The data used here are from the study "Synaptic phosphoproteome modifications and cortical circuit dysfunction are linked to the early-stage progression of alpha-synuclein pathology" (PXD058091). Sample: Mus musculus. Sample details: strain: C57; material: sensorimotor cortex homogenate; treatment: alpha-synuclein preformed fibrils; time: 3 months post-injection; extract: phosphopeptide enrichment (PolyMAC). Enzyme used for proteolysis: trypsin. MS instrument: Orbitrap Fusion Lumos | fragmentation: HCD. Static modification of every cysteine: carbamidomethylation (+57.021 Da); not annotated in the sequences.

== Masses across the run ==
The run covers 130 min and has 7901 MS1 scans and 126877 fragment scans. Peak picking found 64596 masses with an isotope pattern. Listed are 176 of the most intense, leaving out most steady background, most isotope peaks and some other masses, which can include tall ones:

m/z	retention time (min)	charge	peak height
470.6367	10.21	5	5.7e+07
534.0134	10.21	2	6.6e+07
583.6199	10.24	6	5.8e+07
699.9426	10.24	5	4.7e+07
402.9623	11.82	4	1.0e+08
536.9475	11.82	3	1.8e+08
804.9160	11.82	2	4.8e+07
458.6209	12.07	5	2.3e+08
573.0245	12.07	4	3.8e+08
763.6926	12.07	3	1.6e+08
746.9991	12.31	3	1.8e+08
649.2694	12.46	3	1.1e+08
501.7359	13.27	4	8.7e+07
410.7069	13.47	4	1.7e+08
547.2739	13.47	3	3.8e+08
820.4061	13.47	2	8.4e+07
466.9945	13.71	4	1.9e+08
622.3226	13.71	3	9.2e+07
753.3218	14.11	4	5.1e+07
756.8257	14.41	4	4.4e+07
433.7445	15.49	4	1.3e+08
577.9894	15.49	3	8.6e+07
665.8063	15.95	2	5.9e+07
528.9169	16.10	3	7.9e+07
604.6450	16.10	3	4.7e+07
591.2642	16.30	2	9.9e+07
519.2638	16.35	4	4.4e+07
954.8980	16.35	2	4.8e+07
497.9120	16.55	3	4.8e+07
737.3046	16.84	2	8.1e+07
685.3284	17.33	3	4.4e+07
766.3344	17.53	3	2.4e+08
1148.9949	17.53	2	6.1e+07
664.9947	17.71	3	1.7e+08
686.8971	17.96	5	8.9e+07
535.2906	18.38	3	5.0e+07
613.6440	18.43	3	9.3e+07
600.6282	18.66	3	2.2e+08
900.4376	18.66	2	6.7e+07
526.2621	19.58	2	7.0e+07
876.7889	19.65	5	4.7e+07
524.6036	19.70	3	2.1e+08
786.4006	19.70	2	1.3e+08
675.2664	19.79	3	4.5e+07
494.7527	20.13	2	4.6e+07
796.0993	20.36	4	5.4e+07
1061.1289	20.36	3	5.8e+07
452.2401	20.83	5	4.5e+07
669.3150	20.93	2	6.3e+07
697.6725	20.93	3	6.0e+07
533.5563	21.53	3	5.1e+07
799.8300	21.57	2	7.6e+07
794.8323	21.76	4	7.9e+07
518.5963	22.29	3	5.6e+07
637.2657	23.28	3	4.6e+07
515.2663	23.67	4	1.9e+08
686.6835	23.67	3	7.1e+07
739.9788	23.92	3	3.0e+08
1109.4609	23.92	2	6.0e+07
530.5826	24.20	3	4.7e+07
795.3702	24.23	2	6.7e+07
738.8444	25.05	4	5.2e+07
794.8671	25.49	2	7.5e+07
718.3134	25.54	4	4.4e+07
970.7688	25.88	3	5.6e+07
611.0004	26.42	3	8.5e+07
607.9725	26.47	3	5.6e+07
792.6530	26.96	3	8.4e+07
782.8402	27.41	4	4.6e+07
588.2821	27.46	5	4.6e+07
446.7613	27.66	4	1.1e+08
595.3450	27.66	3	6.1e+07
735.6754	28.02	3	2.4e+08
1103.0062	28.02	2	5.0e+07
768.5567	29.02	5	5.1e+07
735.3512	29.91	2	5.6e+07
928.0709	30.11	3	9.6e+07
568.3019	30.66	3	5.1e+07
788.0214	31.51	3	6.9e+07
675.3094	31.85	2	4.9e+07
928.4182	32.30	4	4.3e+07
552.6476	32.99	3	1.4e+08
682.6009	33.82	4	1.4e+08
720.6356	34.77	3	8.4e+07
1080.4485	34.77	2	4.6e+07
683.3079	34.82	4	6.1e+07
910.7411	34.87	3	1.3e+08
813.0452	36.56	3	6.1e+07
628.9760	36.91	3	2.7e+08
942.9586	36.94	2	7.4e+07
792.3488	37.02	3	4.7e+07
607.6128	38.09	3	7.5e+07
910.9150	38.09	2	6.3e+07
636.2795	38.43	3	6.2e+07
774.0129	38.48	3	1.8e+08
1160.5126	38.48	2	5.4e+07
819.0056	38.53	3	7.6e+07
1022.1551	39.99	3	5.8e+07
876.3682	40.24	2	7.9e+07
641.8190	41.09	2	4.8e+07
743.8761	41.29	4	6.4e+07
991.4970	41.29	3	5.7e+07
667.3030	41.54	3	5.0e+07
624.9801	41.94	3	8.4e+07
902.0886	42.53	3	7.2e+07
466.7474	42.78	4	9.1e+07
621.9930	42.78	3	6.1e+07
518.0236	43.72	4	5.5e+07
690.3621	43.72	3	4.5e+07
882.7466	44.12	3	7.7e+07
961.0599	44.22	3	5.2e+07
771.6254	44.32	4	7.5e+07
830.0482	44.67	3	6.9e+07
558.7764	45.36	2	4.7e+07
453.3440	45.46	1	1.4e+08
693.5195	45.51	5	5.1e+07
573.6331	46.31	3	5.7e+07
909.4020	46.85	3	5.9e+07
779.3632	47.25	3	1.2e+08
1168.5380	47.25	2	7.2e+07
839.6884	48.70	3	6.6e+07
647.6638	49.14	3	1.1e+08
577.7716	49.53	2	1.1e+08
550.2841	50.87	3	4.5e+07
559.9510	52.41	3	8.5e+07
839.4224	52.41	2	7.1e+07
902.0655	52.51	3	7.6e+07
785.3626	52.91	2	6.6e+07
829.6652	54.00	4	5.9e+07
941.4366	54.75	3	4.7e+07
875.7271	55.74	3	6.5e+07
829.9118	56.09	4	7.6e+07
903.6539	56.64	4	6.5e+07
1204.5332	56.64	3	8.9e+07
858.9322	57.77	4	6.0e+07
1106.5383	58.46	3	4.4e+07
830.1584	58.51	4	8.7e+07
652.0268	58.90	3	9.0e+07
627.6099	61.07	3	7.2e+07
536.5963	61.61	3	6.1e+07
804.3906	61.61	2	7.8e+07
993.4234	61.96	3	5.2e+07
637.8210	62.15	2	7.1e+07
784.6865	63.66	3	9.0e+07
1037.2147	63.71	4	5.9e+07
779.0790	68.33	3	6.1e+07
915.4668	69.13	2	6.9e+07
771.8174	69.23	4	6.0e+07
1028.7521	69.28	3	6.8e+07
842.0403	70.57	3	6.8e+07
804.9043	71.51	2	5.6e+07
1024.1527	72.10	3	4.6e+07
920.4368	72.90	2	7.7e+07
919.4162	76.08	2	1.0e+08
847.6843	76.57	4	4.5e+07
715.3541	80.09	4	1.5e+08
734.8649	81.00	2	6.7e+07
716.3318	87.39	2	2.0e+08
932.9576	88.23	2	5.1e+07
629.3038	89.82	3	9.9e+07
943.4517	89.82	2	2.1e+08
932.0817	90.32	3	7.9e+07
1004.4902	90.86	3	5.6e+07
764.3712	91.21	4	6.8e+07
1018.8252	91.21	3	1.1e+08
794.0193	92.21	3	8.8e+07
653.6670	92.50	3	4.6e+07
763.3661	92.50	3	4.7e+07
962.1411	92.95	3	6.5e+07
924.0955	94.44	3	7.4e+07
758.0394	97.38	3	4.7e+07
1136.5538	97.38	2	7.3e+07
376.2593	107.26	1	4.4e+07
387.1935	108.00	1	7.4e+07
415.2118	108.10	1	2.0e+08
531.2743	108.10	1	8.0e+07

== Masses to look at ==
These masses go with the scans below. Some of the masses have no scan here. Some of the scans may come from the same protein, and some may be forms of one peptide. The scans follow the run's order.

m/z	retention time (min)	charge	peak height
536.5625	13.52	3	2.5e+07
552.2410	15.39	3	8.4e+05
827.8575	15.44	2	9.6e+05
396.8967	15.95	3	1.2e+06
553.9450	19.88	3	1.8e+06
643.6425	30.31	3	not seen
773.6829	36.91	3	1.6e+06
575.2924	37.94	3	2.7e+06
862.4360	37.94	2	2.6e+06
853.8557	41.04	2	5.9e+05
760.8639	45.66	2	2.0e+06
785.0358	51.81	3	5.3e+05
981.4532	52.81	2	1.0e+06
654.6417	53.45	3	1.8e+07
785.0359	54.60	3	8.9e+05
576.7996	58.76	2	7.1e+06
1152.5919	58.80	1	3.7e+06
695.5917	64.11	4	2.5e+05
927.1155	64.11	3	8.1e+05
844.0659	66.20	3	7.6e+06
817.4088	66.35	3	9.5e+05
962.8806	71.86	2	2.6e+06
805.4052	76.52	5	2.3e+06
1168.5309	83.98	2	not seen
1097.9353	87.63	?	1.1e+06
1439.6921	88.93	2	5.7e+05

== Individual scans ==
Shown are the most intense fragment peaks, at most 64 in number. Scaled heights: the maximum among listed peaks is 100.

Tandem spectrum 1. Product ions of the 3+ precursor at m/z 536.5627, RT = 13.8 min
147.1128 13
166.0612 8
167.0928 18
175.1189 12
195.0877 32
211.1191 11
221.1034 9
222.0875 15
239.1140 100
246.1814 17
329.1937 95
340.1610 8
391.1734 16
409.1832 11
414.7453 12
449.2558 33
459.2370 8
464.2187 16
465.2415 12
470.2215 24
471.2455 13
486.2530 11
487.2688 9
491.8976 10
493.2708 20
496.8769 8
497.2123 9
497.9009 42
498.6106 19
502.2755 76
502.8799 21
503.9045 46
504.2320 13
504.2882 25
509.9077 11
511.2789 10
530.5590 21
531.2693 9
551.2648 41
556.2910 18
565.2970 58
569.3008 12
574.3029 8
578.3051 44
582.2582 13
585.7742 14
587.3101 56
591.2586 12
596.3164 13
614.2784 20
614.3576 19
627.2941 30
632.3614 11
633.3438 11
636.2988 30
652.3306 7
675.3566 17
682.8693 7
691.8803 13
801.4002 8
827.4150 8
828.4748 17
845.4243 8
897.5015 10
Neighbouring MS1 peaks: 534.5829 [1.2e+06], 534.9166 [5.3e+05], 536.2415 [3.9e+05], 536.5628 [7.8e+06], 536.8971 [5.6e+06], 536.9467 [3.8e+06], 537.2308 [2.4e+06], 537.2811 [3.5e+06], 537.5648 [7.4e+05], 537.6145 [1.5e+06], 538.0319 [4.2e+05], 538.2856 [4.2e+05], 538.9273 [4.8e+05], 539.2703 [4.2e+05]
Matches:
- THTS[Phospho]PPRAPSS[Phospho]PGR, moderate, 65%
- THTS[Phospho]PPRAPS[Phospho]SPGR, very weak, 20%
The doubt is over which residue is modified.
Fragment annotation (best match):
m/z 175.1189: y1
m/z 329.1937: y3
m/z 551.2648: y10++
m/z 502.8799: y13+++
m/z 239.1140: b2
m/z 340.1610: b3
m/z 502.2755: y10-H3PO4++
m/z 585.7742: y11-H3PO4++
m/z 636.2988: y12-H3PO4++
m/z 221.1034: b2-H2O
m/z 409.1832: b4-H3PO4
m/z 504.2320: b9-H2O++
m/z 591.2586: b11-H3PO4++
m/z 211.1191: a2
m/z 503.9045: precursor-H3PO4+++
m/z 530.5590: precursor-H2O+++

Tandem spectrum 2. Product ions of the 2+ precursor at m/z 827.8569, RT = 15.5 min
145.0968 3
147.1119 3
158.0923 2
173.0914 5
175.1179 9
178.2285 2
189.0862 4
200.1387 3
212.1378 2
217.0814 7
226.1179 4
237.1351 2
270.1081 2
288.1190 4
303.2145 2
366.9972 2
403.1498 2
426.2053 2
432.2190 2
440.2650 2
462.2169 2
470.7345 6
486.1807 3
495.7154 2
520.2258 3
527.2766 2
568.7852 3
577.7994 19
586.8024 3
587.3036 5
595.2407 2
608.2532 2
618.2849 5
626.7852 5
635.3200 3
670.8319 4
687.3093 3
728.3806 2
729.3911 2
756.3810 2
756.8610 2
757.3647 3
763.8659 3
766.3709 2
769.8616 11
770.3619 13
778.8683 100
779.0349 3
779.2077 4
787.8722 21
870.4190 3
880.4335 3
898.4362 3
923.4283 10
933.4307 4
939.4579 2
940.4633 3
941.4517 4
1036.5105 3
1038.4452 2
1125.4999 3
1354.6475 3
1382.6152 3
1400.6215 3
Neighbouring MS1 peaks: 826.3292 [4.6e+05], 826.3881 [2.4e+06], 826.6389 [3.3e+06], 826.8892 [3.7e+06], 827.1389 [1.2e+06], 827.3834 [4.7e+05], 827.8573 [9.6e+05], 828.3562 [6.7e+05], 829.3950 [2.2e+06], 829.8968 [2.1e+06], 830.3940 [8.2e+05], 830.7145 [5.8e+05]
Matches:
- SEADTLPRS[Phospho]GEQER, very strong, 99%
Fragment annotation:
m/z 175.1179: y1
m/z 432.2190: y3
m/z 618.2849: y5
m/z 1038.4452: y8
m/z 626.7852: y10++
m/z 217.0814: b2
m/z 288.1190: b3
m/z 403.1498: b4
m/z 870.4190: b8
m/z 158.0923: y1-NH3
m/z 687.3093: y6-H3PO4
m/z 940.4633: y8-H3PO4
m/z 470.7345: y8-H3PO4++
m/z 527.2766: y9-H3PO4++
m/z 577.7994: y10-H3PO4++
m/z 635.3200: y11-H3PO4++
m/z 670.8319: y12-H3PO4++
m/z 270.1081: b3-H2O
m/z 486.1807: b5-H2O
m/z 939.4579: b9-H3PO4
m/z 1125.4999: b11-H3PO4
m/z 1382.6152: b13-H3PO4
m/z 189.0862: a2
m/z 778.8683: precursor-H3PO4++

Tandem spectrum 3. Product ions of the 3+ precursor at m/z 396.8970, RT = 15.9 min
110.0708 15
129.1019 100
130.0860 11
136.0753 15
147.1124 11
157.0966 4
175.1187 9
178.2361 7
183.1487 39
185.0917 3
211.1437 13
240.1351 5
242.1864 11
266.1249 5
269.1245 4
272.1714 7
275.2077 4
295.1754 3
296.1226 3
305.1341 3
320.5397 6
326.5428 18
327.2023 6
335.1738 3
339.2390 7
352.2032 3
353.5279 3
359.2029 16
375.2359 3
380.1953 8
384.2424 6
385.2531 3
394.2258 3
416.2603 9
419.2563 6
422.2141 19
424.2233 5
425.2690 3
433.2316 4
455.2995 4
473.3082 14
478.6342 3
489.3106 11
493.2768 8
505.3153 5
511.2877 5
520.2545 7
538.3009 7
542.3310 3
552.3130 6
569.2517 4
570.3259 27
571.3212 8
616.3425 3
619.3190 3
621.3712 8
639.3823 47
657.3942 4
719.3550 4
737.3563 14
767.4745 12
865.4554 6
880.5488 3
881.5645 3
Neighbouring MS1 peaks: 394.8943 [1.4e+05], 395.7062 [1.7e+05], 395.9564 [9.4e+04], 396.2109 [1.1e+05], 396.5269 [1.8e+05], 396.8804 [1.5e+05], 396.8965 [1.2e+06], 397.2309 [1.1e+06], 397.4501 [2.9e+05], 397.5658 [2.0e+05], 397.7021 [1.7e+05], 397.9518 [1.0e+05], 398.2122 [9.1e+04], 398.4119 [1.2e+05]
Matches:
- IPLKPS[Phospho]PTKK, very strong, 99%
Fragment annotation:
m/z 147.1124: y1
m/z 275.2077: y2
m/z 473.3082: y4
m/z 737.3563: y6
m/z 865.4554: y7
m/z 433.2316: y7++
m/z 538.3009: y9++
m/z 359.2029: y9+++
m/z 211.1437: b2
m/z 129.1019: y1-H2O
m/z 130.0860: y1-NH3
m/z 455.2995: y4-H2O
m/z 542.3310: y5-H3PO4
m/z 639.3823: y6-H3PO4
m/z 719.3550: y6-H2O
m/z 767.4745: y7-H3PO4
m/z 384.2424: y7-H3PO4++
m/z 424.2233: y7-H2O++
m/z 489.3106: y9-H3PO4++
m/z 183.1487: a2
m/z 327.2023: internal PTK
m/z 339.2390: internal PLK

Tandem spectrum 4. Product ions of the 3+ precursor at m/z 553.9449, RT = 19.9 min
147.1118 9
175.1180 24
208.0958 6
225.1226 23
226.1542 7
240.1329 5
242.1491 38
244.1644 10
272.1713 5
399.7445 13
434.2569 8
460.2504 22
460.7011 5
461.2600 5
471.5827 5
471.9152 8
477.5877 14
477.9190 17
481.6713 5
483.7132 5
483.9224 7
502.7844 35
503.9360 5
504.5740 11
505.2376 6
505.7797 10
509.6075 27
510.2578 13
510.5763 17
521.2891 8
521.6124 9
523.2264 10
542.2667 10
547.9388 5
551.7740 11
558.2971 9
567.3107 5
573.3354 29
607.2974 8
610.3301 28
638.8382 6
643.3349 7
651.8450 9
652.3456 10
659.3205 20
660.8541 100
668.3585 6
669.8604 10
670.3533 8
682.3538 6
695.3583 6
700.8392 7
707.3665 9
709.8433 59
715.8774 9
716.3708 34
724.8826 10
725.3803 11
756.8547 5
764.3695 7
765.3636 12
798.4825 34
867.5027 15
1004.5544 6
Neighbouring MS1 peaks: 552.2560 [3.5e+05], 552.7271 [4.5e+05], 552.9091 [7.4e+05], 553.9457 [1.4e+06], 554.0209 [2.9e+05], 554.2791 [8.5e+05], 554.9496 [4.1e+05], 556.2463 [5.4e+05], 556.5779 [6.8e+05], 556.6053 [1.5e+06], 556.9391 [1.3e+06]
Matches:
- LQTSQHS[Phospho]PKLGVER, very strong, 99%
Fragment annotation:
m/z 175.1180: y1
m/z 460.2504: y4
m/z 573.3354: y5
m/z 798.4825: y7
m/z 399.7445: y7++
m/z 551.7740: y9++
m/z 659.3205: y11++
m/z 709.8433: y12++
m/z 242.1491: b2
m/z 867.5027: y8-H3PO4
m/z 434.2569: y8-H3PO4++
m/z 1004.5544: y9-H3PO4
m/z 502.7844: y9-H3PO4++
m/z 607.2974: y10-NH3++
m/z 610.3301: y11-H3PO4++
m/z 660.8541: y12-H3PO4++
m/z 700.8392: y12-H2O++
m/z 724.8826: y13-H3PO4++
m/z 765.3636: y13-NH3++
m/z 225.1226: b2-NH3
m/z 764.3695: b7-H3PO4
m/z 521.2891: precursor-H3PO4+++
m/z 547.9388: precursor-H2O+++
m/z 226.1542: internal PK
m/z 725.3803: y13-H3PO4++ isotope

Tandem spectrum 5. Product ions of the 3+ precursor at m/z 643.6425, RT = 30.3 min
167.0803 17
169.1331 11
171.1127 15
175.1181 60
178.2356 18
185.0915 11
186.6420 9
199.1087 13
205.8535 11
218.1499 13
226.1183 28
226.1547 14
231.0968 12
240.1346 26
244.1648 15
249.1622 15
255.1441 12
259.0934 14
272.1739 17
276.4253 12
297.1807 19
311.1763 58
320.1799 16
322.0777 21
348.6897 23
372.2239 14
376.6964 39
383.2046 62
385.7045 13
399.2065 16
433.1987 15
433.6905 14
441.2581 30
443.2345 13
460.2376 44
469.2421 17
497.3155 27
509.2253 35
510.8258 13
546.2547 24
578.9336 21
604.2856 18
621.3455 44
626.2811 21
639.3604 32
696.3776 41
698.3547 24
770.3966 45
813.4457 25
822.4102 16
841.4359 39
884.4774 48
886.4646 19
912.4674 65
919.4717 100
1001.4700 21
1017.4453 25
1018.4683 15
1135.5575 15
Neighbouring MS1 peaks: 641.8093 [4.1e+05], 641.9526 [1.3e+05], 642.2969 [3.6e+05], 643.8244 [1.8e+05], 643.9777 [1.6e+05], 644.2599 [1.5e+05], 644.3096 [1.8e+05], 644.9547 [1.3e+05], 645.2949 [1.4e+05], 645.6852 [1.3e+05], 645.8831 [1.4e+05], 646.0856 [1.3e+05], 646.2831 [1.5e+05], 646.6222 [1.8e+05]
Matches:
- RAVNPTMAAPGS[Phospho]PSLSHR, very strong, 99%
Fragment annotation:
m/z 175.1181: y1
m/z 399.2065: y3
m/z 696.3776: y6
m/z 348.6897: y6++
m/z 1017.4453: y9
m/z 509.2253: y9++
m/z 441.2581: b4
m/z 639.3604: b6
m/z 320.1799: b6++
m/z 770.3966: b7
m/z 385.7045: b7++
m/z 841.4359: b8
m/z 912.4674: b9
m/z 383.2046: y7-H3PO4++
m/z 822.4102: y8-H3PO4
m/z 919.4717: y9-H3PO4
m/z 460.2376: y9-H3PO4++
m/z 621.3455: b6-H2O
m/z 311.1763: b6-H2O++
m/z 376.6964: b7-H2O++
m/z 1135.5575: b12-H3PO4
m/z 884.4774: a9
m/z 167.0803: internal PS-H2O
m/z 171.1127: internal AV
m/z 185.0915: internal PS
m/z 199.1087: internal PT
m/z 226.1183: internal APG
m/z 240.1346: internal AAP
m/z 322.0777: internal PGS[Phospho]

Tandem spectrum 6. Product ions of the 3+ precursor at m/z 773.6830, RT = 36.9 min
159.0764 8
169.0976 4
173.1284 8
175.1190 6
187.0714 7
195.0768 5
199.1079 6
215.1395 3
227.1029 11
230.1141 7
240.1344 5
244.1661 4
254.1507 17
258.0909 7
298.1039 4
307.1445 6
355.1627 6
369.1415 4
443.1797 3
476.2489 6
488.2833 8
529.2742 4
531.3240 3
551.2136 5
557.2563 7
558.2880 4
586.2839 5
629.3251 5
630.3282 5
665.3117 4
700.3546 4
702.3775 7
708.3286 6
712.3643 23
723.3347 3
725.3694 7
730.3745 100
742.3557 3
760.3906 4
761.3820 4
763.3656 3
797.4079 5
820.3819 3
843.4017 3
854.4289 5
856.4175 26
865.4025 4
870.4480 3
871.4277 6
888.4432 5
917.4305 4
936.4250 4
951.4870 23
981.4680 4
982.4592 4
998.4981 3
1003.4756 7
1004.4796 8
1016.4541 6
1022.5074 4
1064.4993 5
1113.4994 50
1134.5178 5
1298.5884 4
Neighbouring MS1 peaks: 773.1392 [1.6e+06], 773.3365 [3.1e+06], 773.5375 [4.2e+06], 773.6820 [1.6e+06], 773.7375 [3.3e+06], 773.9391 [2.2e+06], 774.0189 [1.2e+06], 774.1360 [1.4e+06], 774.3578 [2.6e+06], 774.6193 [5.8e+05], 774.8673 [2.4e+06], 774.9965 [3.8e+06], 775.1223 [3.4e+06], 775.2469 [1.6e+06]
Matches:
- LEKQNSLEY[Phospho]MDQNDDRLK, moderate, 80%
- LEKQNS[Phospho]LEYMDQNDDRLK, very weak, 10%
The doubt is over which residue is modified.
Fragment annotation (best match):
m/z 531.3240: y4
m/z 760.3906: y6
m/z 888.4432: y7
m/z 1003.4756: y8
m/z 1134.5178: y9
m/z 700.3546: b6
m/z 629.3251: y5-NH3
m/z 870.4480: y7-H2O
m/z 871.4277: y7-NH3
m/z 215.1395: a2
m/z 1004.4796: y8 isotope

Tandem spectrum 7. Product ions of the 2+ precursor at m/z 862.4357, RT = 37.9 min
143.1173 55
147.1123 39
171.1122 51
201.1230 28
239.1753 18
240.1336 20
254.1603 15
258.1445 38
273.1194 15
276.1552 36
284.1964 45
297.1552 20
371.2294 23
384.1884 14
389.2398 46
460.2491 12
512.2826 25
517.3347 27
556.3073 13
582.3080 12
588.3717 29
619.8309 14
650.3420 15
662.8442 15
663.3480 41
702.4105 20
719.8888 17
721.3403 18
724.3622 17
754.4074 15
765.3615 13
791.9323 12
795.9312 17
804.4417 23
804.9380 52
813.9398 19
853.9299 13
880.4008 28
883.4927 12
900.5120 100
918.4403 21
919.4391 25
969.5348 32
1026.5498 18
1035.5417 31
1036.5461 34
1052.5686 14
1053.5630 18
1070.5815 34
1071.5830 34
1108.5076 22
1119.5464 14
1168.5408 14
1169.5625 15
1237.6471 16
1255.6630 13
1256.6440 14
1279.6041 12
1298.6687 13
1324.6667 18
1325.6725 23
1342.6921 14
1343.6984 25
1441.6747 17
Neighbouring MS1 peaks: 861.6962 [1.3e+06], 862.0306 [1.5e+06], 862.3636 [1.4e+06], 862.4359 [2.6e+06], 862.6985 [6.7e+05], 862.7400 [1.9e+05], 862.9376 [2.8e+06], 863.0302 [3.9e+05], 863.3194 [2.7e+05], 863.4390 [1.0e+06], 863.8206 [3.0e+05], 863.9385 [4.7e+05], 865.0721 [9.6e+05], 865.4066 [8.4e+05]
Matches:
- GLLSGQTS[Phospho]PTNAKLEK, strong, 95%
Fragment annotation:
m/z 147.1123: y1
m/z 276.1552: y2
m/z 389.2398: y3
m/z 517.3347: y4
m/z 588.3717: y5
m/z 702.4105: y6
m/z 900.5120: y8
m/z 171.1122: b2
m/z 284.1964: b3
m/z 371.2294: b4
m/z 556.3073: b6
m/z 258.1445: y2-H2O
m/z 883.4927: y8-NH3
m/z 969.5348: y9-H3PO4
m/z 1070.5815: y10-H3PO4
m/z 1279.6041: y11-NH3
m/z 1255.6630: y12-H3PO4
m/z 1342.6921: y13-H3PO4
m/z 1237.6471: b13-H3PO4
m/z 143.1173: a2
m/z 853.9299: precursor-NH3++
m/z 201.1230: internal LS
m/z 273.1194: internal SGQ
m/z 384.1884: internal PTNA
m/z 512.2826: internal PTNAK
m/z 1071.5830: y10-H3PO4 isotope

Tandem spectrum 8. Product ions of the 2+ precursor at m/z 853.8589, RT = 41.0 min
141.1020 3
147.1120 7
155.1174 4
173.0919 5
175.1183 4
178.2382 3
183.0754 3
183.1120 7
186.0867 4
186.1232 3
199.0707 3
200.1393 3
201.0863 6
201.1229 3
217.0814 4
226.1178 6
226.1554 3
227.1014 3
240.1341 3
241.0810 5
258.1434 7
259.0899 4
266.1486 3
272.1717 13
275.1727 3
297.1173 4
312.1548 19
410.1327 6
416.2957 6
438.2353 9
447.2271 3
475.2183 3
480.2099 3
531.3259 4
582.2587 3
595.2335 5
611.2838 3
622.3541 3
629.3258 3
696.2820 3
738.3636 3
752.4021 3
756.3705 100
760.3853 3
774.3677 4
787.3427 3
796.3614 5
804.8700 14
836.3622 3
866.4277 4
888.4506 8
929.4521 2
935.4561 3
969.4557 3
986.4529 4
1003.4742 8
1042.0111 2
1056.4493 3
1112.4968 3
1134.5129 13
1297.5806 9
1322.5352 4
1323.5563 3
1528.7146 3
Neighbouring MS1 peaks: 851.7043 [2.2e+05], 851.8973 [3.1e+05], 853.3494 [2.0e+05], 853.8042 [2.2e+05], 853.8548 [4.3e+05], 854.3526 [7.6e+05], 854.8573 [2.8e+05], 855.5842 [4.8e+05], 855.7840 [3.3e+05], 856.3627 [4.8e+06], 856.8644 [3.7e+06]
Matches:
- S[Phospho]LEYMDQNDDRLK, very strong, 99%
Fragment annotation:
m/z 147.1120: y1
m/z 416.2957: y3
m/z 531.3259: y4
m/z 760.3853: y6
m/z 888.4506: y7
m/z 1003.4742: y8
m/z 1134.5129: y9
m/z 1297.5806: y10
m/z 410.1327: b3
m/z 629.3258: y5-NH3
m/z 986.4529: y8-NH3
m/z 183.1120: b2-H3PO4
m/z 312.1548: b3-H3PO4
m/z 475.2183: b4-H3PO4
m/z 804.8700: precursor-H3PO4++

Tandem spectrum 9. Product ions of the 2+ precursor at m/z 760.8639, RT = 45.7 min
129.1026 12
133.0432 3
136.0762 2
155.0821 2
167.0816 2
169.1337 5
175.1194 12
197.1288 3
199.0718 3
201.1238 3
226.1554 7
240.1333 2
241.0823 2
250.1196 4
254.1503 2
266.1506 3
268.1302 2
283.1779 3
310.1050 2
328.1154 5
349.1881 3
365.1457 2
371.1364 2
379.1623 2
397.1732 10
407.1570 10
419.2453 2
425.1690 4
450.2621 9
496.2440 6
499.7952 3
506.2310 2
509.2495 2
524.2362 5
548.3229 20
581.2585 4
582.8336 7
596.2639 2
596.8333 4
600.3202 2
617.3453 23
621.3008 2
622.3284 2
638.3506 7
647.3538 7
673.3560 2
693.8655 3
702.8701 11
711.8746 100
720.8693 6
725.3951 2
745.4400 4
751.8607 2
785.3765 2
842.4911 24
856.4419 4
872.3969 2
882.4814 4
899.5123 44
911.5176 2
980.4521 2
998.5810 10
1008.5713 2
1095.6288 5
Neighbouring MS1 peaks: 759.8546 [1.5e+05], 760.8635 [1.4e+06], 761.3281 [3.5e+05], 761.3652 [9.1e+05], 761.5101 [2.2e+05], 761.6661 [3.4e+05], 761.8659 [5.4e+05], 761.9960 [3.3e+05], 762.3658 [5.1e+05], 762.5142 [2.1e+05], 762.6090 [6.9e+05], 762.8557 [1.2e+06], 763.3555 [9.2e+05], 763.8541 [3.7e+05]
Matches:
- [Acetyl]-SES[Phospho]PVGPKPTMLR, very strong, 99%
Fragment annotation:
m/z 175.1194: y1
m/z 419.2453: y3
m/z 617.3453: y5
m/z 745.4400: y6
m/z 842.4911: y7
m/z 899.5123: y8
m/z 450.2621: y8++
m/z 998.5810: y9
m/z 499.7952: y9++
m/z 1095.6288: y10
m/z 548.3229: y10++
m/z 600.3202: y5-NH3
m/z 882.4814: y8-NH3
m/z 582.8336: y11-H3PO4++
m/z 647.3538: y12-H3PO4++
m/z 241.0823: b2-H2O
m/z 328.1154: b3-H3PO4
m/z 425.1690: b4-H3PO4
m/z 524.2362: b5-H3PO4
m/z 581.2585: b6-H3PO4
m/z 711.8746: precursor-H3PO4++
m/z 751.8607: precursor-H2O++
m/z 155.0821: internal GP
m/z 169.1337: internal PV-CO
m/z 197.1288: internal PV
m/z 226.1554: internal PK
m/z 254.1503: internal PVG
m/z 283.1779: internal GPK

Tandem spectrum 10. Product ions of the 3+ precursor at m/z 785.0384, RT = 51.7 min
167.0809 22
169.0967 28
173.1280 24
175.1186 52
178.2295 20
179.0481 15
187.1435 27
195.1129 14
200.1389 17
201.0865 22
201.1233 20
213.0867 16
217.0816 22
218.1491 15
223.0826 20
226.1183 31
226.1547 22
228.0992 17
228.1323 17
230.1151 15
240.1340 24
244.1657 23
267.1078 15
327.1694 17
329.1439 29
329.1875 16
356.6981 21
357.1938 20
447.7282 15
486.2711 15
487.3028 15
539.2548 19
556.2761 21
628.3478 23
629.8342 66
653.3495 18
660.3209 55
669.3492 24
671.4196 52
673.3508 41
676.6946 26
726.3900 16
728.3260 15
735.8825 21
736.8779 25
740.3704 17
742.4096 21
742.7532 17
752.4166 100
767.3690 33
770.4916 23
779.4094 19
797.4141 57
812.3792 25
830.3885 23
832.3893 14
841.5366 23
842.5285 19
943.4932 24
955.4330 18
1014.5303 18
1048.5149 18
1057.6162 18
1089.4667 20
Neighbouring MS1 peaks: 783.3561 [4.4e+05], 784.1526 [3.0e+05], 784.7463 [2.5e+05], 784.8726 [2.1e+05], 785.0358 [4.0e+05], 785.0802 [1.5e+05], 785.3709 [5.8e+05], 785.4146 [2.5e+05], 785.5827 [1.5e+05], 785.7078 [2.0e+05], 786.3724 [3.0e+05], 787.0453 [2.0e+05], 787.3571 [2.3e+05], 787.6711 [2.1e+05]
Matches:
- QVQEAIAGISSAAQATS[Phospho]PTDEAK, weak, 60%
- QVQEAIAGISSAAQAT[Phospho]SPTDEAK, very weak, 25%
The doubt is over which residue is modified.
Fragment annotation (best match):
m/z 218.1491: y2
m/z 660.3209: y6
m/z 228.1323: b2
m/z 556.2761: b5
m/z 669.3492: b6
m/z 797.4141: b8
m/z 201.1233: y2-NH3
m/z 329.1875: y3-H2O
m/z 830.3885: y8-H3PO4
m/z 539.2548: b5-NH3
m/z 779.4094: b8-H2O
m/z 200.1389: a2

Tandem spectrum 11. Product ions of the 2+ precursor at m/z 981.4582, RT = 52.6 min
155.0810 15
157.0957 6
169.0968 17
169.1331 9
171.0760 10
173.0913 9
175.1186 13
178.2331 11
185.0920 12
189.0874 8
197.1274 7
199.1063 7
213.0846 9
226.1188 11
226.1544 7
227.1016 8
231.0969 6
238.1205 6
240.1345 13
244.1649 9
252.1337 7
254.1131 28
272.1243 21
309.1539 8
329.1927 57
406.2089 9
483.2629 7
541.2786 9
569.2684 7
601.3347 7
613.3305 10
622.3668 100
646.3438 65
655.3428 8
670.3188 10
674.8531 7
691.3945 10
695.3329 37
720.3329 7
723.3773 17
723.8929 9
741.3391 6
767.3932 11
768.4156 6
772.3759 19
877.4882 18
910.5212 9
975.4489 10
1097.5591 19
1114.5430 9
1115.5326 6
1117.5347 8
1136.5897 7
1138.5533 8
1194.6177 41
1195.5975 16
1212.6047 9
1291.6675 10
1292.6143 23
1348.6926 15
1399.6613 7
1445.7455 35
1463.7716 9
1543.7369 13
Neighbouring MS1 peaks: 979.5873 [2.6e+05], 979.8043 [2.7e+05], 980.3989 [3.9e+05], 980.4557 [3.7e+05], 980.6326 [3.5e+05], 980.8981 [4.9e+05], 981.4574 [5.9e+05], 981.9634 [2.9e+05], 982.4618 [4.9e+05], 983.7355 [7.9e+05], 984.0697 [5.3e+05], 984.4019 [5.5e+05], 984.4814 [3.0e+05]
Matches:
- STTEPGPPGYSVS[Phospho]PPVPGR, strong, 95%
- STTEPGPPGYS[Phospho]VSPPVPGR, very weak, 5%
The doubt is over which residue is modified.
Fragment annotation (best match):
m/z 175.1186: y1
m/z 329.1927: y3
m/z 622.3668: y6
m/z 975.4489: y9
m/z 1292.6143: y12
m/z 695.3329: y13++
m/z 1543.7369: y15
m/z 772.3759: y15++
m/z 189.0874: b2
m/z 691.3945: y7-H3PO4
m/z 877.4882: y9-H3PO4
m/z 1097.5591: y11-H3PO4
m/z 1194.6177: y12-H3PO4
m/z 1291.6675: y13-H3PO4
m/z 646.3438: y13-H3PO4++
m/z 1348.6926: y14-H3PO4
m/z 674.8531: y14-H3PO4++
m/z 1445.7455: y15-H3PO4
m/z 723.3773: y15-H3PO4++
m/z 171.0760: b2-H2O
m/z 272.1243: b3-H2O
m/z 155.0810: internal PG
m/z 169.1331: internal PV-CO
m/z 197.1274: internal PV
m/z 199.1063: internal EP-CO
m/z 227.1016: internal EP
m/z 231.0969: internal TE
m/z 252.1337: internal PGP
m/z 309.1539: internal GPPG
m/z 406.2089: internal PGPPG

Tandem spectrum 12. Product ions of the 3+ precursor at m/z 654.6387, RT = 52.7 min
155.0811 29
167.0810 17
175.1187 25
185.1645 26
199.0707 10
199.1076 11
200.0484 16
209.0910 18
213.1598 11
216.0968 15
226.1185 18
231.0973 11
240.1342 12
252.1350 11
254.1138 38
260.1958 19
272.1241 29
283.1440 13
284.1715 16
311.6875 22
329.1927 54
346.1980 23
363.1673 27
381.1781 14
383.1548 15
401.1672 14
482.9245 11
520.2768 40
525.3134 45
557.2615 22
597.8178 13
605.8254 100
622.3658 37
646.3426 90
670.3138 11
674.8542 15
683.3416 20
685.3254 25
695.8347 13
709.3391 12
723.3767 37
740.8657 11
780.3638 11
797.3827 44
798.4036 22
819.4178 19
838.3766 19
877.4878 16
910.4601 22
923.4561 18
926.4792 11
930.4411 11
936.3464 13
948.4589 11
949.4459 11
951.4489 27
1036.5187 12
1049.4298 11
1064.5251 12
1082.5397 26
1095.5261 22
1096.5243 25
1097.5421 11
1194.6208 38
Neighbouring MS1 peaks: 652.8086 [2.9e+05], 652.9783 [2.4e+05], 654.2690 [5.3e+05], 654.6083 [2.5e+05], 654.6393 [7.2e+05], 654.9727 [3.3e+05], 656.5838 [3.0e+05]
The same neutral mass as scan 11, in a different charge state and at about the same time. The peaks in common include scan 11's y1, y3 and y6.
Matches:
- STTEPGPPGYSVS[Phospho]PPVPGR, strong, 95%
Fragment annotation:
m/z 175.1187: y1
m/z 329.1927: y3
m/z 525.3134: y5
m/z 622.3658: y6
m/z 311.6875: y6++
m/z 346.1980: y7-H3PO4++
m/z 877.4878: y9-H3PO4
m/z 1194.6208: y12-H3PO4
m/z 597.8178: y12-H3PO4++
m/z 646.3426: y13-H3PO4++
m/z 674.8542: y14-H3PO4++
m/z 723.3767: y15-H3PO4++
m/z 272.1241: b3-H2O
m/z 401.1672: b4-H2O
m/z 252.1350: internal PGP
m/z 381.1781: internal EPGP

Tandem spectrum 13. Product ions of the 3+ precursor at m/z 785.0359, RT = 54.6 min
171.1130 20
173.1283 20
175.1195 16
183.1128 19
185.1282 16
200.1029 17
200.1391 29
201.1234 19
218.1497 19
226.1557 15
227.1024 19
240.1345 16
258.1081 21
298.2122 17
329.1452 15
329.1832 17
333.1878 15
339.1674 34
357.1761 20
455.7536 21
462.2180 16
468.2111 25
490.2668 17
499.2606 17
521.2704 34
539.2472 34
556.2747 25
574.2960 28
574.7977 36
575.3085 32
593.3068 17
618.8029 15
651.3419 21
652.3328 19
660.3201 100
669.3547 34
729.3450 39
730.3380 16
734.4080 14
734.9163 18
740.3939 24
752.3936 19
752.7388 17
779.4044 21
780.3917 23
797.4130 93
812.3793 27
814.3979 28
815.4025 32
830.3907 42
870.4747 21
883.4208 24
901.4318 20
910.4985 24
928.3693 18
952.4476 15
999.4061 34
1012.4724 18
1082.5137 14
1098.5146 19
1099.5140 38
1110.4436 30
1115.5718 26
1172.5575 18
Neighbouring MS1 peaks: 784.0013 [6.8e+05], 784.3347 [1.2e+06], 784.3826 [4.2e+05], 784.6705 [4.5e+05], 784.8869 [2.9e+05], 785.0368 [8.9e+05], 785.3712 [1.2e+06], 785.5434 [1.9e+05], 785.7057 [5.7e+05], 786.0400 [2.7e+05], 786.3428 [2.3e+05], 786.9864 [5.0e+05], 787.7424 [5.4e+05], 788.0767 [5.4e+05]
Matches:
- QVQEAIAGISSAAQATS[Phospho]PTDEAK, very strong, 98%
Fragment annotation:
m/z 218.1497: y2
m/z 462.2180: y4
m/z 660.3201: y6
m/z 928.3693: y8
m/z 999.4061: y9
m/z 556.2747: b5
m/z 669.3547: b6
m/z 740.3939: b7
m/z 797.4130: b8
m/z 910.4985: b9
m/z 201.1234: y2-NH3
m/z 329.1832: y3-H2O
m/z 729.3450: y7-H3PO4
m/z 830.3907: y8-H3PO4
m/z 901.4318: y9-H3PO4
m/z 1110.4436: y10-NH3
m/z 339.1674: b3-NH3
m/z 468.2111: b4-NH3
m/z 539.2472: b5-NH3
m/z 651.3419: b6-H2O
m/z 652.3328: b6-NH3
m/z 779.4044: b8-H2O
m/z 780.3917: b8-NH3
m/z 200.1391: a2
m/z 171.1130: internal GI
m/z 185.1282: internal AI
m/z 200.1029: internal AQ
m/z 258.1081: internal QE
m/z 329.1452: internal QEA
m/z 357.1761: internal VQE

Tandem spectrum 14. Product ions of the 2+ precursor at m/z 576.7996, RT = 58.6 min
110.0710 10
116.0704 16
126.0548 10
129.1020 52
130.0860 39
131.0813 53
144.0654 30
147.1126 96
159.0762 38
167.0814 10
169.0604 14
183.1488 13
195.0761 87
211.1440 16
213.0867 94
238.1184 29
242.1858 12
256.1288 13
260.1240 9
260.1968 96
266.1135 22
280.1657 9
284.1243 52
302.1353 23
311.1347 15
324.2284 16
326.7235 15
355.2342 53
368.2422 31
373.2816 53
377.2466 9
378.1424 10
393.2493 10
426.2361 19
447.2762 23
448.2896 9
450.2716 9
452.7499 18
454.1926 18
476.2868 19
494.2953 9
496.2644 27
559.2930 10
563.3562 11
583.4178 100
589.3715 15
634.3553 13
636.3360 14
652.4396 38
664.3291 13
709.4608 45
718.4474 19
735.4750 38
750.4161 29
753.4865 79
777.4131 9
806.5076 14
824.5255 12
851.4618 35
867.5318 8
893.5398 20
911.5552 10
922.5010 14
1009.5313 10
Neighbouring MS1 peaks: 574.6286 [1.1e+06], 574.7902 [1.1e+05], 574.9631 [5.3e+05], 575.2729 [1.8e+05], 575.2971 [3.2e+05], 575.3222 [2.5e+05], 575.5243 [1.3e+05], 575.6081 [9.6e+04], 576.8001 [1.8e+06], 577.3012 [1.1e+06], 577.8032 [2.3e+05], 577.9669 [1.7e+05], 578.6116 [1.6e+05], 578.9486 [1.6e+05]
Matches:
- [Acetyl]-TSATS[Phospho]PIILK, very strong, 99%
Fragment annotation:
m/z 147.1126: y1
m/z 260.1968: y2
m/z 373.2816: y3
m/z 583.4178: y5
m/z 750.4161: y6
m/z 851.4618: y7
m/z 426.2361: y7++
m/z 922.5010: y8
m/z 1009.5313: y9
m/z 144.0654: b1
m/z 302.1353: b3
m/z 129.1020: y1-H2O
m/z 130.0860: y1-NH3
m/z 242.1858: y2-H2O
m/z 652.4396: y6-H3PO4
m/z 326.7235: y6-H3PO4++
m/z 753.4865: y7-H3PO4
m/z 377.2466: y7-H3PO4++
m/z 824.5255: y8-H3PO4
m/z 452.7499: y8-H2O++
m/z 911.5552: y9-H3PO4
m/z 496.2644: y9-H2O++
m/z 213.0867: b2-H2O
m/z 284.1243: b3-H2O
m/z 116.0704: a1
m/z 131.0813: internal SA-CO
m/z 159.0762: internal SA
m/z 183.1488: internal PI-CO
m/z 211.1440: internal PI
m/z 260.1240: internal SAT
m/z 324.2284: internal PII
m/z 378.1424: internal S[Phospho]PI

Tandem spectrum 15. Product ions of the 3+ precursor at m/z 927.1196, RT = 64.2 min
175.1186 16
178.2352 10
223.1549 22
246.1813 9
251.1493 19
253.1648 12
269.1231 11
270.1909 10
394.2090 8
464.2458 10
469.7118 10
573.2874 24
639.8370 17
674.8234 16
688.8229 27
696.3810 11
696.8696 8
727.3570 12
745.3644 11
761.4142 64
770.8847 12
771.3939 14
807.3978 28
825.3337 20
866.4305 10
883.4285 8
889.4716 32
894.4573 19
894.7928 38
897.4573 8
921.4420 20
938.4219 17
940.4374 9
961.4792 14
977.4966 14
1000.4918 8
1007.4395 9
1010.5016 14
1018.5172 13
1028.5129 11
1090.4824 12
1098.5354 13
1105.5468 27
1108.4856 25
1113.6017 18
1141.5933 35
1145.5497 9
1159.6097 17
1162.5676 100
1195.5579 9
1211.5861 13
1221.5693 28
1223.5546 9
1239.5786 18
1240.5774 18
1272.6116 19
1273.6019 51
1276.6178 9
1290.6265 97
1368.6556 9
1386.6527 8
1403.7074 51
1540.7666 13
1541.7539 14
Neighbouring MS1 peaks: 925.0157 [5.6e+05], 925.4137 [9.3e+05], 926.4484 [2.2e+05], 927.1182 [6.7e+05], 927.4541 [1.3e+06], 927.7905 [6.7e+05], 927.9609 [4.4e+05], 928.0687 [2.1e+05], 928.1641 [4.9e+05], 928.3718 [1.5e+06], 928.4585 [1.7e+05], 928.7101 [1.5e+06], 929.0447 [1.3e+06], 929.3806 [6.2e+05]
Matches:
- LRS[Phospho]MQELSTLHIQGSEQPSLTTSR, very strong, 99%
Fragment annotation:
m/z 175.1186: y1
m/z 464.2458: y4
m/z 761.4142: y7
m/z 889.4716: y8
m/z 1018.5172: y9
m/z 1105.5468: y10
m/z 1162.5676: y11
m/z 1290.6265: y12
m/z 1403.7074: y13
m/z 1540.7666: y14
m/z 770.8847: y14++
m/z 270.1909: b2
m/z 825.3337: b6
m/z 938.4219: b7
m/z 469.7118: b7++
m/z 1239.5786: b10
m/z 688.8229: b11++
m/z 745.3644: b12++
m/z 1145.5497: y11-NH3
m/z 1272.6116: y12-H2O
m/z 1273.6019: y12-NH3
m/z 253.1648: b2-NH3
m/z 727.3570: b6-H3PO4
m/z 1007.4395: b8-H2O
m/z 1028.5129: b9-H3PO4
m/z 1108.4856: b9-H2O
m/z 1141.5933: b10-H3PO4
m/z 1221.5693: b10-H2O
m/z 639.8370: b11-H3PO4++
m/z 696.3810: b12-H3PO4++
m/z 1211.5861: a10
m/z 894.4573: precursor-H3PO4+++
m/z 921.4420: precursor-NH3+++
m/z 223.1549: internal LH-CO
m/z 251.1493: internal LH
m/z 894.7928: precursor-H3PO4+++ isotope
m/z 1240.5774: b10 isotope

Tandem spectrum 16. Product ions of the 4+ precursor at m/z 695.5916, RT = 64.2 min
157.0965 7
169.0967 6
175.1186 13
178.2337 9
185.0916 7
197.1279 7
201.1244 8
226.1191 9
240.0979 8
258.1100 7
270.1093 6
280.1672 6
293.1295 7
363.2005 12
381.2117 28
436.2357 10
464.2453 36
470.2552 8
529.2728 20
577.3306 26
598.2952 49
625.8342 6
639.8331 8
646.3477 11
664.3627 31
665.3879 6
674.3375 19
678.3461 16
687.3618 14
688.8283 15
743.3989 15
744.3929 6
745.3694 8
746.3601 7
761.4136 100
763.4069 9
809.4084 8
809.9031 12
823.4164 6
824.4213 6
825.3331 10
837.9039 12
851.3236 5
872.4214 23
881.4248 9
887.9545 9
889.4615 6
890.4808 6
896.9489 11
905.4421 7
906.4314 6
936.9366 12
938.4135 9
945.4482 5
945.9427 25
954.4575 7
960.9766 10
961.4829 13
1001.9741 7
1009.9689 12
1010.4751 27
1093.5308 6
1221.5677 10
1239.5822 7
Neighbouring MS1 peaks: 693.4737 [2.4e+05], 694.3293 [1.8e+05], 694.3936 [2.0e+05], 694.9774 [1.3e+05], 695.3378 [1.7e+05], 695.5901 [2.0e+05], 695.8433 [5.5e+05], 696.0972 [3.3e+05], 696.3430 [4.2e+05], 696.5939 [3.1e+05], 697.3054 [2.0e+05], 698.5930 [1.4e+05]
The same neutral mass as scan 15, in a different charge state and at about the same time. Shared peaks include scan 15's b7, b10, b11++, b12++, y1, y4, y7 and y8.
Matches:
- LRS[Phospho]MQELSTLHIQGSEQPSLTTSR, strong, 95%
Fragment annotation:
m/z 175.1186: y1
m/z 363.2005: y3
m/z 464.2453: y4
m/z 577.3306: y5
m/z 664.3627: y6
m/z 761.4136: y7
m/z 381.2117: y7++
m/z 889.4615: y8
m/z 825.3331: b6
m/z 938.4135: b7
m/z 1239.5822: b10
m/z 688.8283: b11++
m/z 745.3694: b12++
m/z 809.4084: b13++
m/z 837.9039: b14++
m/z 881.4248: b15++
m/z 945.9427: b16++
m/z 1009.9689: b17++
m/z 280.1672: y5-H2O++
m/z 646.3477: y6-H2O
m/z 743.3989: y7-H2O
m/z 744.3929: y7-NH3
m/z 436.2357: y8-H2O++
m/z 470.2552: b4-H3PO4
m/z 1221.5677: b10-H2O
m/z 639.8331: b11-H3PO4++
m/z 872.4214: b15-H2O++
m/z 896.9489: b16-H3PO4++
m/z 936.9366: b16-H2O++
m/z 960.9766: b17-H3PO4++
m/z 157.0965: internal PS-CO
m/z 185.0916: internal PS
m/z 201.1244: internal LS
m/z 226.1191: internal QP
m/z 240.0979: internal QE-H2O
m/z 258.1100: internal QE
m/z 809.9031: b13++ isotope
m/z 961.4829: b17-H3PO4++ isotope
m/z 1010.4751: b17++ isotope

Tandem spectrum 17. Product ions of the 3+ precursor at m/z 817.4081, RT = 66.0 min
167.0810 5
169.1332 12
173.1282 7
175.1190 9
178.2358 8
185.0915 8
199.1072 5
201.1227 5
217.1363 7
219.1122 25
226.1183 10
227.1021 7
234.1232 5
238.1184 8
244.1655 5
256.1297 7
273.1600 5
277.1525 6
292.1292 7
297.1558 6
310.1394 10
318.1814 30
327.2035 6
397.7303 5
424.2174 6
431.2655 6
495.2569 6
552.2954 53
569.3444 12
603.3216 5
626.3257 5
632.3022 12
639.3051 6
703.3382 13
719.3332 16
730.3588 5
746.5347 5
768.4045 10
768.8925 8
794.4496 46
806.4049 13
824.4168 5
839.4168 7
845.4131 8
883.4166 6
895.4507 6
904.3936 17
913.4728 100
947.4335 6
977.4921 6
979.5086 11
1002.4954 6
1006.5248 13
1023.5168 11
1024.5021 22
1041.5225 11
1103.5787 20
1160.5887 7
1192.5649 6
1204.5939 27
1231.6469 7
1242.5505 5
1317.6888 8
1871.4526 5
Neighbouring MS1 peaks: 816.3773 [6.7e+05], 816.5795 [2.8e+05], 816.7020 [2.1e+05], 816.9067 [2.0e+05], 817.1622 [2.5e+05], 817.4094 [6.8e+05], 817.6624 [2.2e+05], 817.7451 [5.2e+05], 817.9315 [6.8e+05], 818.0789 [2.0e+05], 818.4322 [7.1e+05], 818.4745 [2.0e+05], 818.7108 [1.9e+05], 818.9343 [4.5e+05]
Matches:
- GAPAPSPPTS[Phospho]PPPLPPDPQPSPLR, weak, 45%
- GAPAPS[Phospho]PPTSPPPLPPDPQPSPLR, very weak, 35%
- GAPAPSPPT[Phospho]SPPPLPPDPQPSPLR, very weak, 5%
The doubt is over which residue is modified.
Fragment annotation (best match):
m/z 175.1190: y1
m/z 569.3444: y5
m/z 794.4496: y7
m/z 397.7303: y7++
m/z 1006.5248: y9
m/z 1103.5787: y10
m/z 552.2954: y10++
m/z 226.1183: b3
m/z 297.1558: b4
m/z 495.2569: y9-NH3++
m/z 845.4131: b10-H3PO4
m/z 238.1184: internal APS-H2O
m/z 256.1297: internal APS
m/z 310.1394: internal PPD
Another precursor seems to contribute: FAVLYQPLAGNDQAK, charge 2, m/z 817.93; its peaks: b2 219.1122, b3 318.1814, b4 431.2655, y6 632.3022, y7 703.3382, y9 913.4728, y11 1204.5939

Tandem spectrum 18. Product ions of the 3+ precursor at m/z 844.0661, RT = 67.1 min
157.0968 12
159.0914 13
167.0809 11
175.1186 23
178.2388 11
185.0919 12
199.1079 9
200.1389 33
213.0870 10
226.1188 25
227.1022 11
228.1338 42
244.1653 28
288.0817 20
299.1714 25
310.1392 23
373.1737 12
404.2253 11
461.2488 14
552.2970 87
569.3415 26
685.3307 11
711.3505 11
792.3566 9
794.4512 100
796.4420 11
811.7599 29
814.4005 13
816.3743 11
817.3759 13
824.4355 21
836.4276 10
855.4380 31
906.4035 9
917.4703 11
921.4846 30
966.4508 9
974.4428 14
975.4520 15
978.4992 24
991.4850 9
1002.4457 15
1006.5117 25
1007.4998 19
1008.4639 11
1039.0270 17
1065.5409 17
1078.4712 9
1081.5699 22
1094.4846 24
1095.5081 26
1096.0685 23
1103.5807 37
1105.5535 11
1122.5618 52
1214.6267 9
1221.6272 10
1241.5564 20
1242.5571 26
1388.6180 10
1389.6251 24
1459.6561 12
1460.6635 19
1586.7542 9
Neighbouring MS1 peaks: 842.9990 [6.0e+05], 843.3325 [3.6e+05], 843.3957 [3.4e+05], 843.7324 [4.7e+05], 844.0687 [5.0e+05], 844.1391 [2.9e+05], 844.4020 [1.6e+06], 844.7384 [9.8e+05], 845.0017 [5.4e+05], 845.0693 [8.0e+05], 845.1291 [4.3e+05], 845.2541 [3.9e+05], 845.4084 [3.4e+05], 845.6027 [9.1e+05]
Matches:
- GAPAPS[Phospho]PPTS[Phospho]PPPLPPDPQPSPLR, moderate, 70%
- GAPAPSPPT[Phospho]S[Phospho]PPPLPPDPQPSPLR, very weak, 10%
- GAPAPS[Phospho]PPT[Phospho]SPPPLPPDPQPSPLR, very weak, 10%
The doubt is over which residue is modified.
Fragment annotation (best match):
m/z 175.1186: y1
m/z 569.3415: y5
m/z 794.4512: y7
m/z 1103.5807: y10
m/z 552.2970: y10++
m/z 226.1188: b3
m/z 228.1338: y4-NH3++
m/z 310.1392: internal PPD

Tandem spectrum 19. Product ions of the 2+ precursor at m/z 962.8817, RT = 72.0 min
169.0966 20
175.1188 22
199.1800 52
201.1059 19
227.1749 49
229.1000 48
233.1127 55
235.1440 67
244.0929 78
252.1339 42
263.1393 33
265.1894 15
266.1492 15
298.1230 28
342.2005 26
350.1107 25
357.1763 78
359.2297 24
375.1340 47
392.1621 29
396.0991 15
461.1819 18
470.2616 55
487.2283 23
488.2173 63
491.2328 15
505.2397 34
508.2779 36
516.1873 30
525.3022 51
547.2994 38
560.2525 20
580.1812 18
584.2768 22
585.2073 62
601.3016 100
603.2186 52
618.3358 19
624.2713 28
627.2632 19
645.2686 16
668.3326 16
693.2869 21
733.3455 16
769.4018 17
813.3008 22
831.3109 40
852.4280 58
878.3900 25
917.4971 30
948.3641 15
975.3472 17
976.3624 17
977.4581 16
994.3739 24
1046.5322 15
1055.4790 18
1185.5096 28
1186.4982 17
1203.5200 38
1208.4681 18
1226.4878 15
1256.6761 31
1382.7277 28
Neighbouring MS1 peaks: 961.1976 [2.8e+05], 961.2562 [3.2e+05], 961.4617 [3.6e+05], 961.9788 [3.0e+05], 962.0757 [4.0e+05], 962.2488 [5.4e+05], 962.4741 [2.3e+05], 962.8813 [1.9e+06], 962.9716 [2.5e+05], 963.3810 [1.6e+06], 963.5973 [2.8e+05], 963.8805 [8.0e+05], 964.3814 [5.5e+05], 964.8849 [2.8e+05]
Matches:
- ILDQMPAT[Phospho]PSS[Phospho]PMYVD, strong, 85%
- ILDQMPAT[Phospho]PS[Phospho]SPMYVD, very weak, 10%
The doubt is over which residue is modified.
Fragment annotation (best match):
m/z 233.1127: y2
m/z 624.2713: y5
m/z 975.3472: y8
m/z 227.1749: b2
m/z 342.2005: b3
m/z 470.2616: b4
m/z 601.3016: b5
m/z 769.4018: b7
m/z 693.2869: y6-H3PO4
m/z 1226.4878: y11-H3PO4
m/z 584.2768: b5-NH3
m/z 852.4280: b8-H3PO4
m/z 1203.5200: b11-H3PO4
m/z 199.1800: a2
m/z 350.1107: internal PAT[Phospho]
m/z 357.1763: internal LDQ
m/z 375.1340: internal DQM
m/z 392.1621: internal PMY
m/z 396.0991: internal S[Phospho]PM
m/z 488.2173: internal LDQM
m/z 491.2328: internal PMYV
m/z 580.1812: internal PSS[Phospho]PM

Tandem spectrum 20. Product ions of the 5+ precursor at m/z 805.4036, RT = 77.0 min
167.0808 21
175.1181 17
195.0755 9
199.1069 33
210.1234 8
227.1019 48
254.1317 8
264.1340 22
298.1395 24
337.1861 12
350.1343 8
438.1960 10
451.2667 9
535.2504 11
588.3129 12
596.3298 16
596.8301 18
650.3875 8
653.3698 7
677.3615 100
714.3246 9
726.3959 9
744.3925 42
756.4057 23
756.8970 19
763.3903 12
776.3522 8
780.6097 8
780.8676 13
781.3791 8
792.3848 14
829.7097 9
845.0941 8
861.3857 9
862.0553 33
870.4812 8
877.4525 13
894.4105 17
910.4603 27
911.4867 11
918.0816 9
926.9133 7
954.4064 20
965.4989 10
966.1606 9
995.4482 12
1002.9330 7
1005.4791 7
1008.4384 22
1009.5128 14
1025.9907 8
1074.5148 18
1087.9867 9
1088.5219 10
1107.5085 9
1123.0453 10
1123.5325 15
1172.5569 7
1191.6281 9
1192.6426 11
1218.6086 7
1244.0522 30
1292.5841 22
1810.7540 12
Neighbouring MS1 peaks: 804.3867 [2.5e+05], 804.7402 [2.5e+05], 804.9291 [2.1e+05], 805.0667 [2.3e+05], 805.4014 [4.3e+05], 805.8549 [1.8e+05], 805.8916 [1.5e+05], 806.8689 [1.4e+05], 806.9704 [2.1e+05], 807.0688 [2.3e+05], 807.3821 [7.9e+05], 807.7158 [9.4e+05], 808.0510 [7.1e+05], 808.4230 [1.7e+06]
Matches:
- GPGS[Phospho]PVKVIHQPPLPPPPPPYNHPHQFCPPGSMLLR, weak, 60%
Fragment annotation:
m/z 175.1181: y1
m/z 870.4812: y8
m/z 1025.9907: y17++
m/z 1074.5148: y18++
m/z 1123.0453: y19++
m/z 781.3791: y20+++
m/z 744.3925: b14++
m/z 756.4057: y7-NH3

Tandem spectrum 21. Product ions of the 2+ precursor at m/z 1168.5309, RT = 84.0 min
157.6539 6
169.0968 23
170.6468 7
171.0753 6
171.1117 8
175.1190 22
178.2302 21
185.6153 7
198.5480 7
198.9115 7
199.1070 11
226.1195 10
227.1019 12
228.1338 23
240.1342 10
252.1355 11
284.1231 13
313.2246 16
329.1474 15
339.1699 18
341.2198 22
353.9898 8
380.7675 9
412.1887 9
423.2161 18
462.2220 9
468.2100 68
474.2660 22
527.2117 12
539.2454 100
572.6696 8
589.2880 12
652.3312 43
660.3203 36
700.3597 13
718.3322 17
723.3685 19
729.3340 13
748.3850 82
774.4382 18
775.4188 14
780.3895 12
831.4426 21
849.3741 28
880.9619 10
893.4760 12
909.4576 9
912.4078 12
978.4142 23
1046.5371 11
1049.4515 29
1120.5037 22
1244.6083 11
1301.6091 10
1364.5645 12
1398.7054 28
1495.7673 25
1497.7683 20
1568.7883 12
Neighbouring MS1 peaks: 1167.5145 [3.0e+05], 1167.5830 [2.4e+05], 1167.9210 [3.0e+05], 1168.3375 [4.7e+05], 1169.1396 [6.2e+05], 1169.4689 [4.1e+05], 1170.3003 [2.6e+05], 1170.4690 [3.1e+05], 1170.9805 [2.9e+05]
Compared with scan 13, the neutral mass is about 17.04 Da lighter. Shared peaks include scan 13's y4 and y6. Shifted by that mass: that scan's b5 to 539.2454, b6 to 652.3312, b7 to 723.3685, b8 to 780.3895, b9 to 893.4760.
Matches:
- [Gln->pyro-Glu]-QVQEAIAGISSAAQATS[Phospho]PTDEAK, strong, 85%
Fragment annotation:
m/z 462.2220: y4
m/z 660.3203: y6
m/z 339.1699: b3
m/z 468.2100: b4
m/z 539.2454: b5
m/z 652.3312: b6
m/z 723.3685: b7
m/z 780.3895: b8
m/z 893.4760: b9
m/z 329.1474: internal QEA

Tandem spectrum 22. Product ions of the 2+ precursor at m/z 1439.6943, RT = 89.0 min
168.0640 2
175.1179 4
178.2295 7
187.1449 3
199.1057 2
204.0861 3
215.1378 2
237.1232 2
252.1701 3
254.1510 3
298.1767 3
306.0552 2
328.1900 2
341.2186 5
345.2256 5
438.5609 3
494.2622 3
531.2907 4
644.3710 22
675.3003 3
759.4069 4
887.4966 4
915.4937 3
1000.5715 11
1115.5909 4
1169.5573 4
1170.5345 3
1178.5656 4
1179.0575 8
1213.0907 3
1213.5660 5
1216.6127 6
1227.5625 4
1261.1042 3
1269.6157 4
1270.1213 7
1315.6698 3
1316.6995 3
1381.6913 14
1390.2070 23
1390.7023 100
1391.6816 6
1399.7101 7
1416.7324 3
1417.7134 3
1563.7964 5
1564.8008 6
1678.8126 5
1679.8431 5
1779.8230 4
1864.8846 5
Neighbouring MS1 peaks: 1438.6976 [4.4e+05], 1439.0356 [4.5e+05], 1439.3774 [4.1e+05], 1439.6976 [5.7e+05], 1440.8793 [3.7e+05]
Matches:
- LKIS[Phospho]PEQHWDFTAEDLKDLGEIGR at M+1, very strong, 99%
Fragment annotation:
m/z 175.1179: y1
m/z 345.2256: y3
m/z 531.2907: y5
m/z 644.3710: y6
m/z 759.4069: y7
m/z 887.4966: y8
m/z 1000.5715: y9
m/z 1115.5909: y10
m/z 1315.6698: y12
m/z 1416.7324: y13
m/z 1563.7964: y14
m/z 1678.8126: y15
m/z 1864.8846: y16
m/z 1178.5656: y20++
m/z 1399.7101: y13-NH3
m/z 1169.5573: y20-H2O++
m/z 1213.0907: y21-H3PO4++
m/z 1269.6157: y22-H3PO4++
m/z 915.4937: b8-H3PO4
m/z 1216.6127: b10-H3PO4
m/z 1779.8230: b15-H3PO4
m/z 1390.2070: precursor-H3PO4++
m/z 1179.0575: y20++ isotope
m/z 1270.1213: y22-H3PO4++ isotope
m/z 1390.7023: precursor-H3PO4++ isotope
m/z 1564.8008: y14 isotope

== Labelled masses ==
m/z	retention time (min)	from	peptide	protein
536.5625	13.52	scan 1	THTS[Phospho]PPRAPSS[Phospho]PGR (site uncertain)	Hepacam
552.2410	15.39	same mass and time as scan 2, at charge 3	SEADTLPRS[Phospho]GEQER	Hepacam
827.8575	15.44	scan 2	SEADTLPRS[Phospho]GEQER	Hepacam
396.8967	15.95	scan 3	IPLKPS[Phospho]PTKK	Pip5k1a
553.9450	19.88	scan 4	LQTSQHS[Phospho]PKLGVER	Iqsec3
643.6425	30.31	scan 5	RAVNPTMAAPGS[Phospho]PSLSHR	Tns1
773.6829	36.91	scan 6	LEKQNSLEY[Phospho]MDQNDDRLK (site uncertain)	Hepacam
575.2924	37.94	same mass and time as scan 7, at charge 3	GLLSGQTS[Phospho]PTNAKLEK	Borcs5
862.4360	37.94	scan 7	GLLSGQTS[Phospho]PTNAKLEK	Borcs5
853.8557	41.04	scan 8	S[Phospho]LEYMDQNDDRLK	Hepacam
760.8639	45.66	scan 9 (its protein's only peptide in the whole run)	[Acetyl]-SES[Phospho]PVGPKPTMLR	Tns3 (rests on one peptide)
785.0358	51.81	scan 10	QVQEAIAGISSAAQATS[Phospho]PTDEAK (site uncertain)	Ctnna2
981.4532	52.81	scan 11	STTEPGPPGYSVS[Phospho]PPVPGR (site uncertain)	Hepacam
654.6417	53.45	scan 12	STTEPGPPGYSVS[Phospho]PPVPGR	Hepacam
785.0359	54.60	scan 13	QVQEAIAGISSAAQATS[Phospho]PTDEAK	Ctnna2
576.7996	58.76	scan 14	[Acetyl]-TSATS[Phospho]PIILK	Ctnna2
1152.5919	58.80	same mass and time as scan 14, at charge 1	[Acetyl]-TSATS[Phospho]PIILK	Ctnna2
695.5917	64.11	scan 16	LRS[Phospho]MQELSTLHIQGSEQPSLTTSR	Kcnd3
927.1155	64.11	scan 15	LRS[Phospho]MQELSTLHIQGSEQPSLTTSR	Kcnd3
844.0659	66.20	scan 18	GAPAPS[Phospho]PPTS[Phospho]PPPLPPDPQPSPLR (site uncertain)	Iqsec3
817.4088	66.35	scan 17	GAPAPSPPTS[Phospho]PPPLPPDPQPSPLR (site uncertain)	Iqsec3
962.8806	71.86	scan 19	ILDQMPAT[Phospho]PSS[Phospho]PMYVD (site uncertain)	Map2k4
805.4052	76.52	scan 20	GPGS[Phospho]PVKVIHQPPLPPPPPPYNHPHQFCPPGSMLLR (uncertain)	Iqsec3, if the peptide is right
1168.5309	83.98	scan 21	[Gln->pyro-Glu]-QVQEAIAGISSAAQATS[Phospho]PTDEAK	Ctnna2
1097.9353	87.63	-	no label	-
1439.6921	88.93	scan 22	LKIS[Phospho]PEQHWDFTAEDLKDLGEIGR at M+1	Map2k4

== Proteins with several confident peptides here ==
- Scans 1, 2, 6, 8, 11 and 12: 5 peptides of Hepatic and glial cell adhesion molecule (Hepacam, Q640R3). These scans cover residues 275-306, 333-351 and 376-389 of its 418 residues.
- Scans 4, 17 and 18: 2 peptides of IQ motif and SEC7 domain-containing protein 3 (Iqsec3, Q3TES0). These scans cover residues 1049-1086 of its 1195 residues. Scan 20 may belong here too.
- Scans 10, 13, 14 and 21: 2 peptides of Catenin alpha-2 (Ctnna2, Q61301). These scans cover residues 2-11 and 246-268 of its 953 residues.
- Scans 19 and 22: 2 peptides of Dual specificity mitogen-activated protein kinase kinase 4 (Map2k4, P47809). These scans cover residues 85-108 and 382-397 of its 397 residues.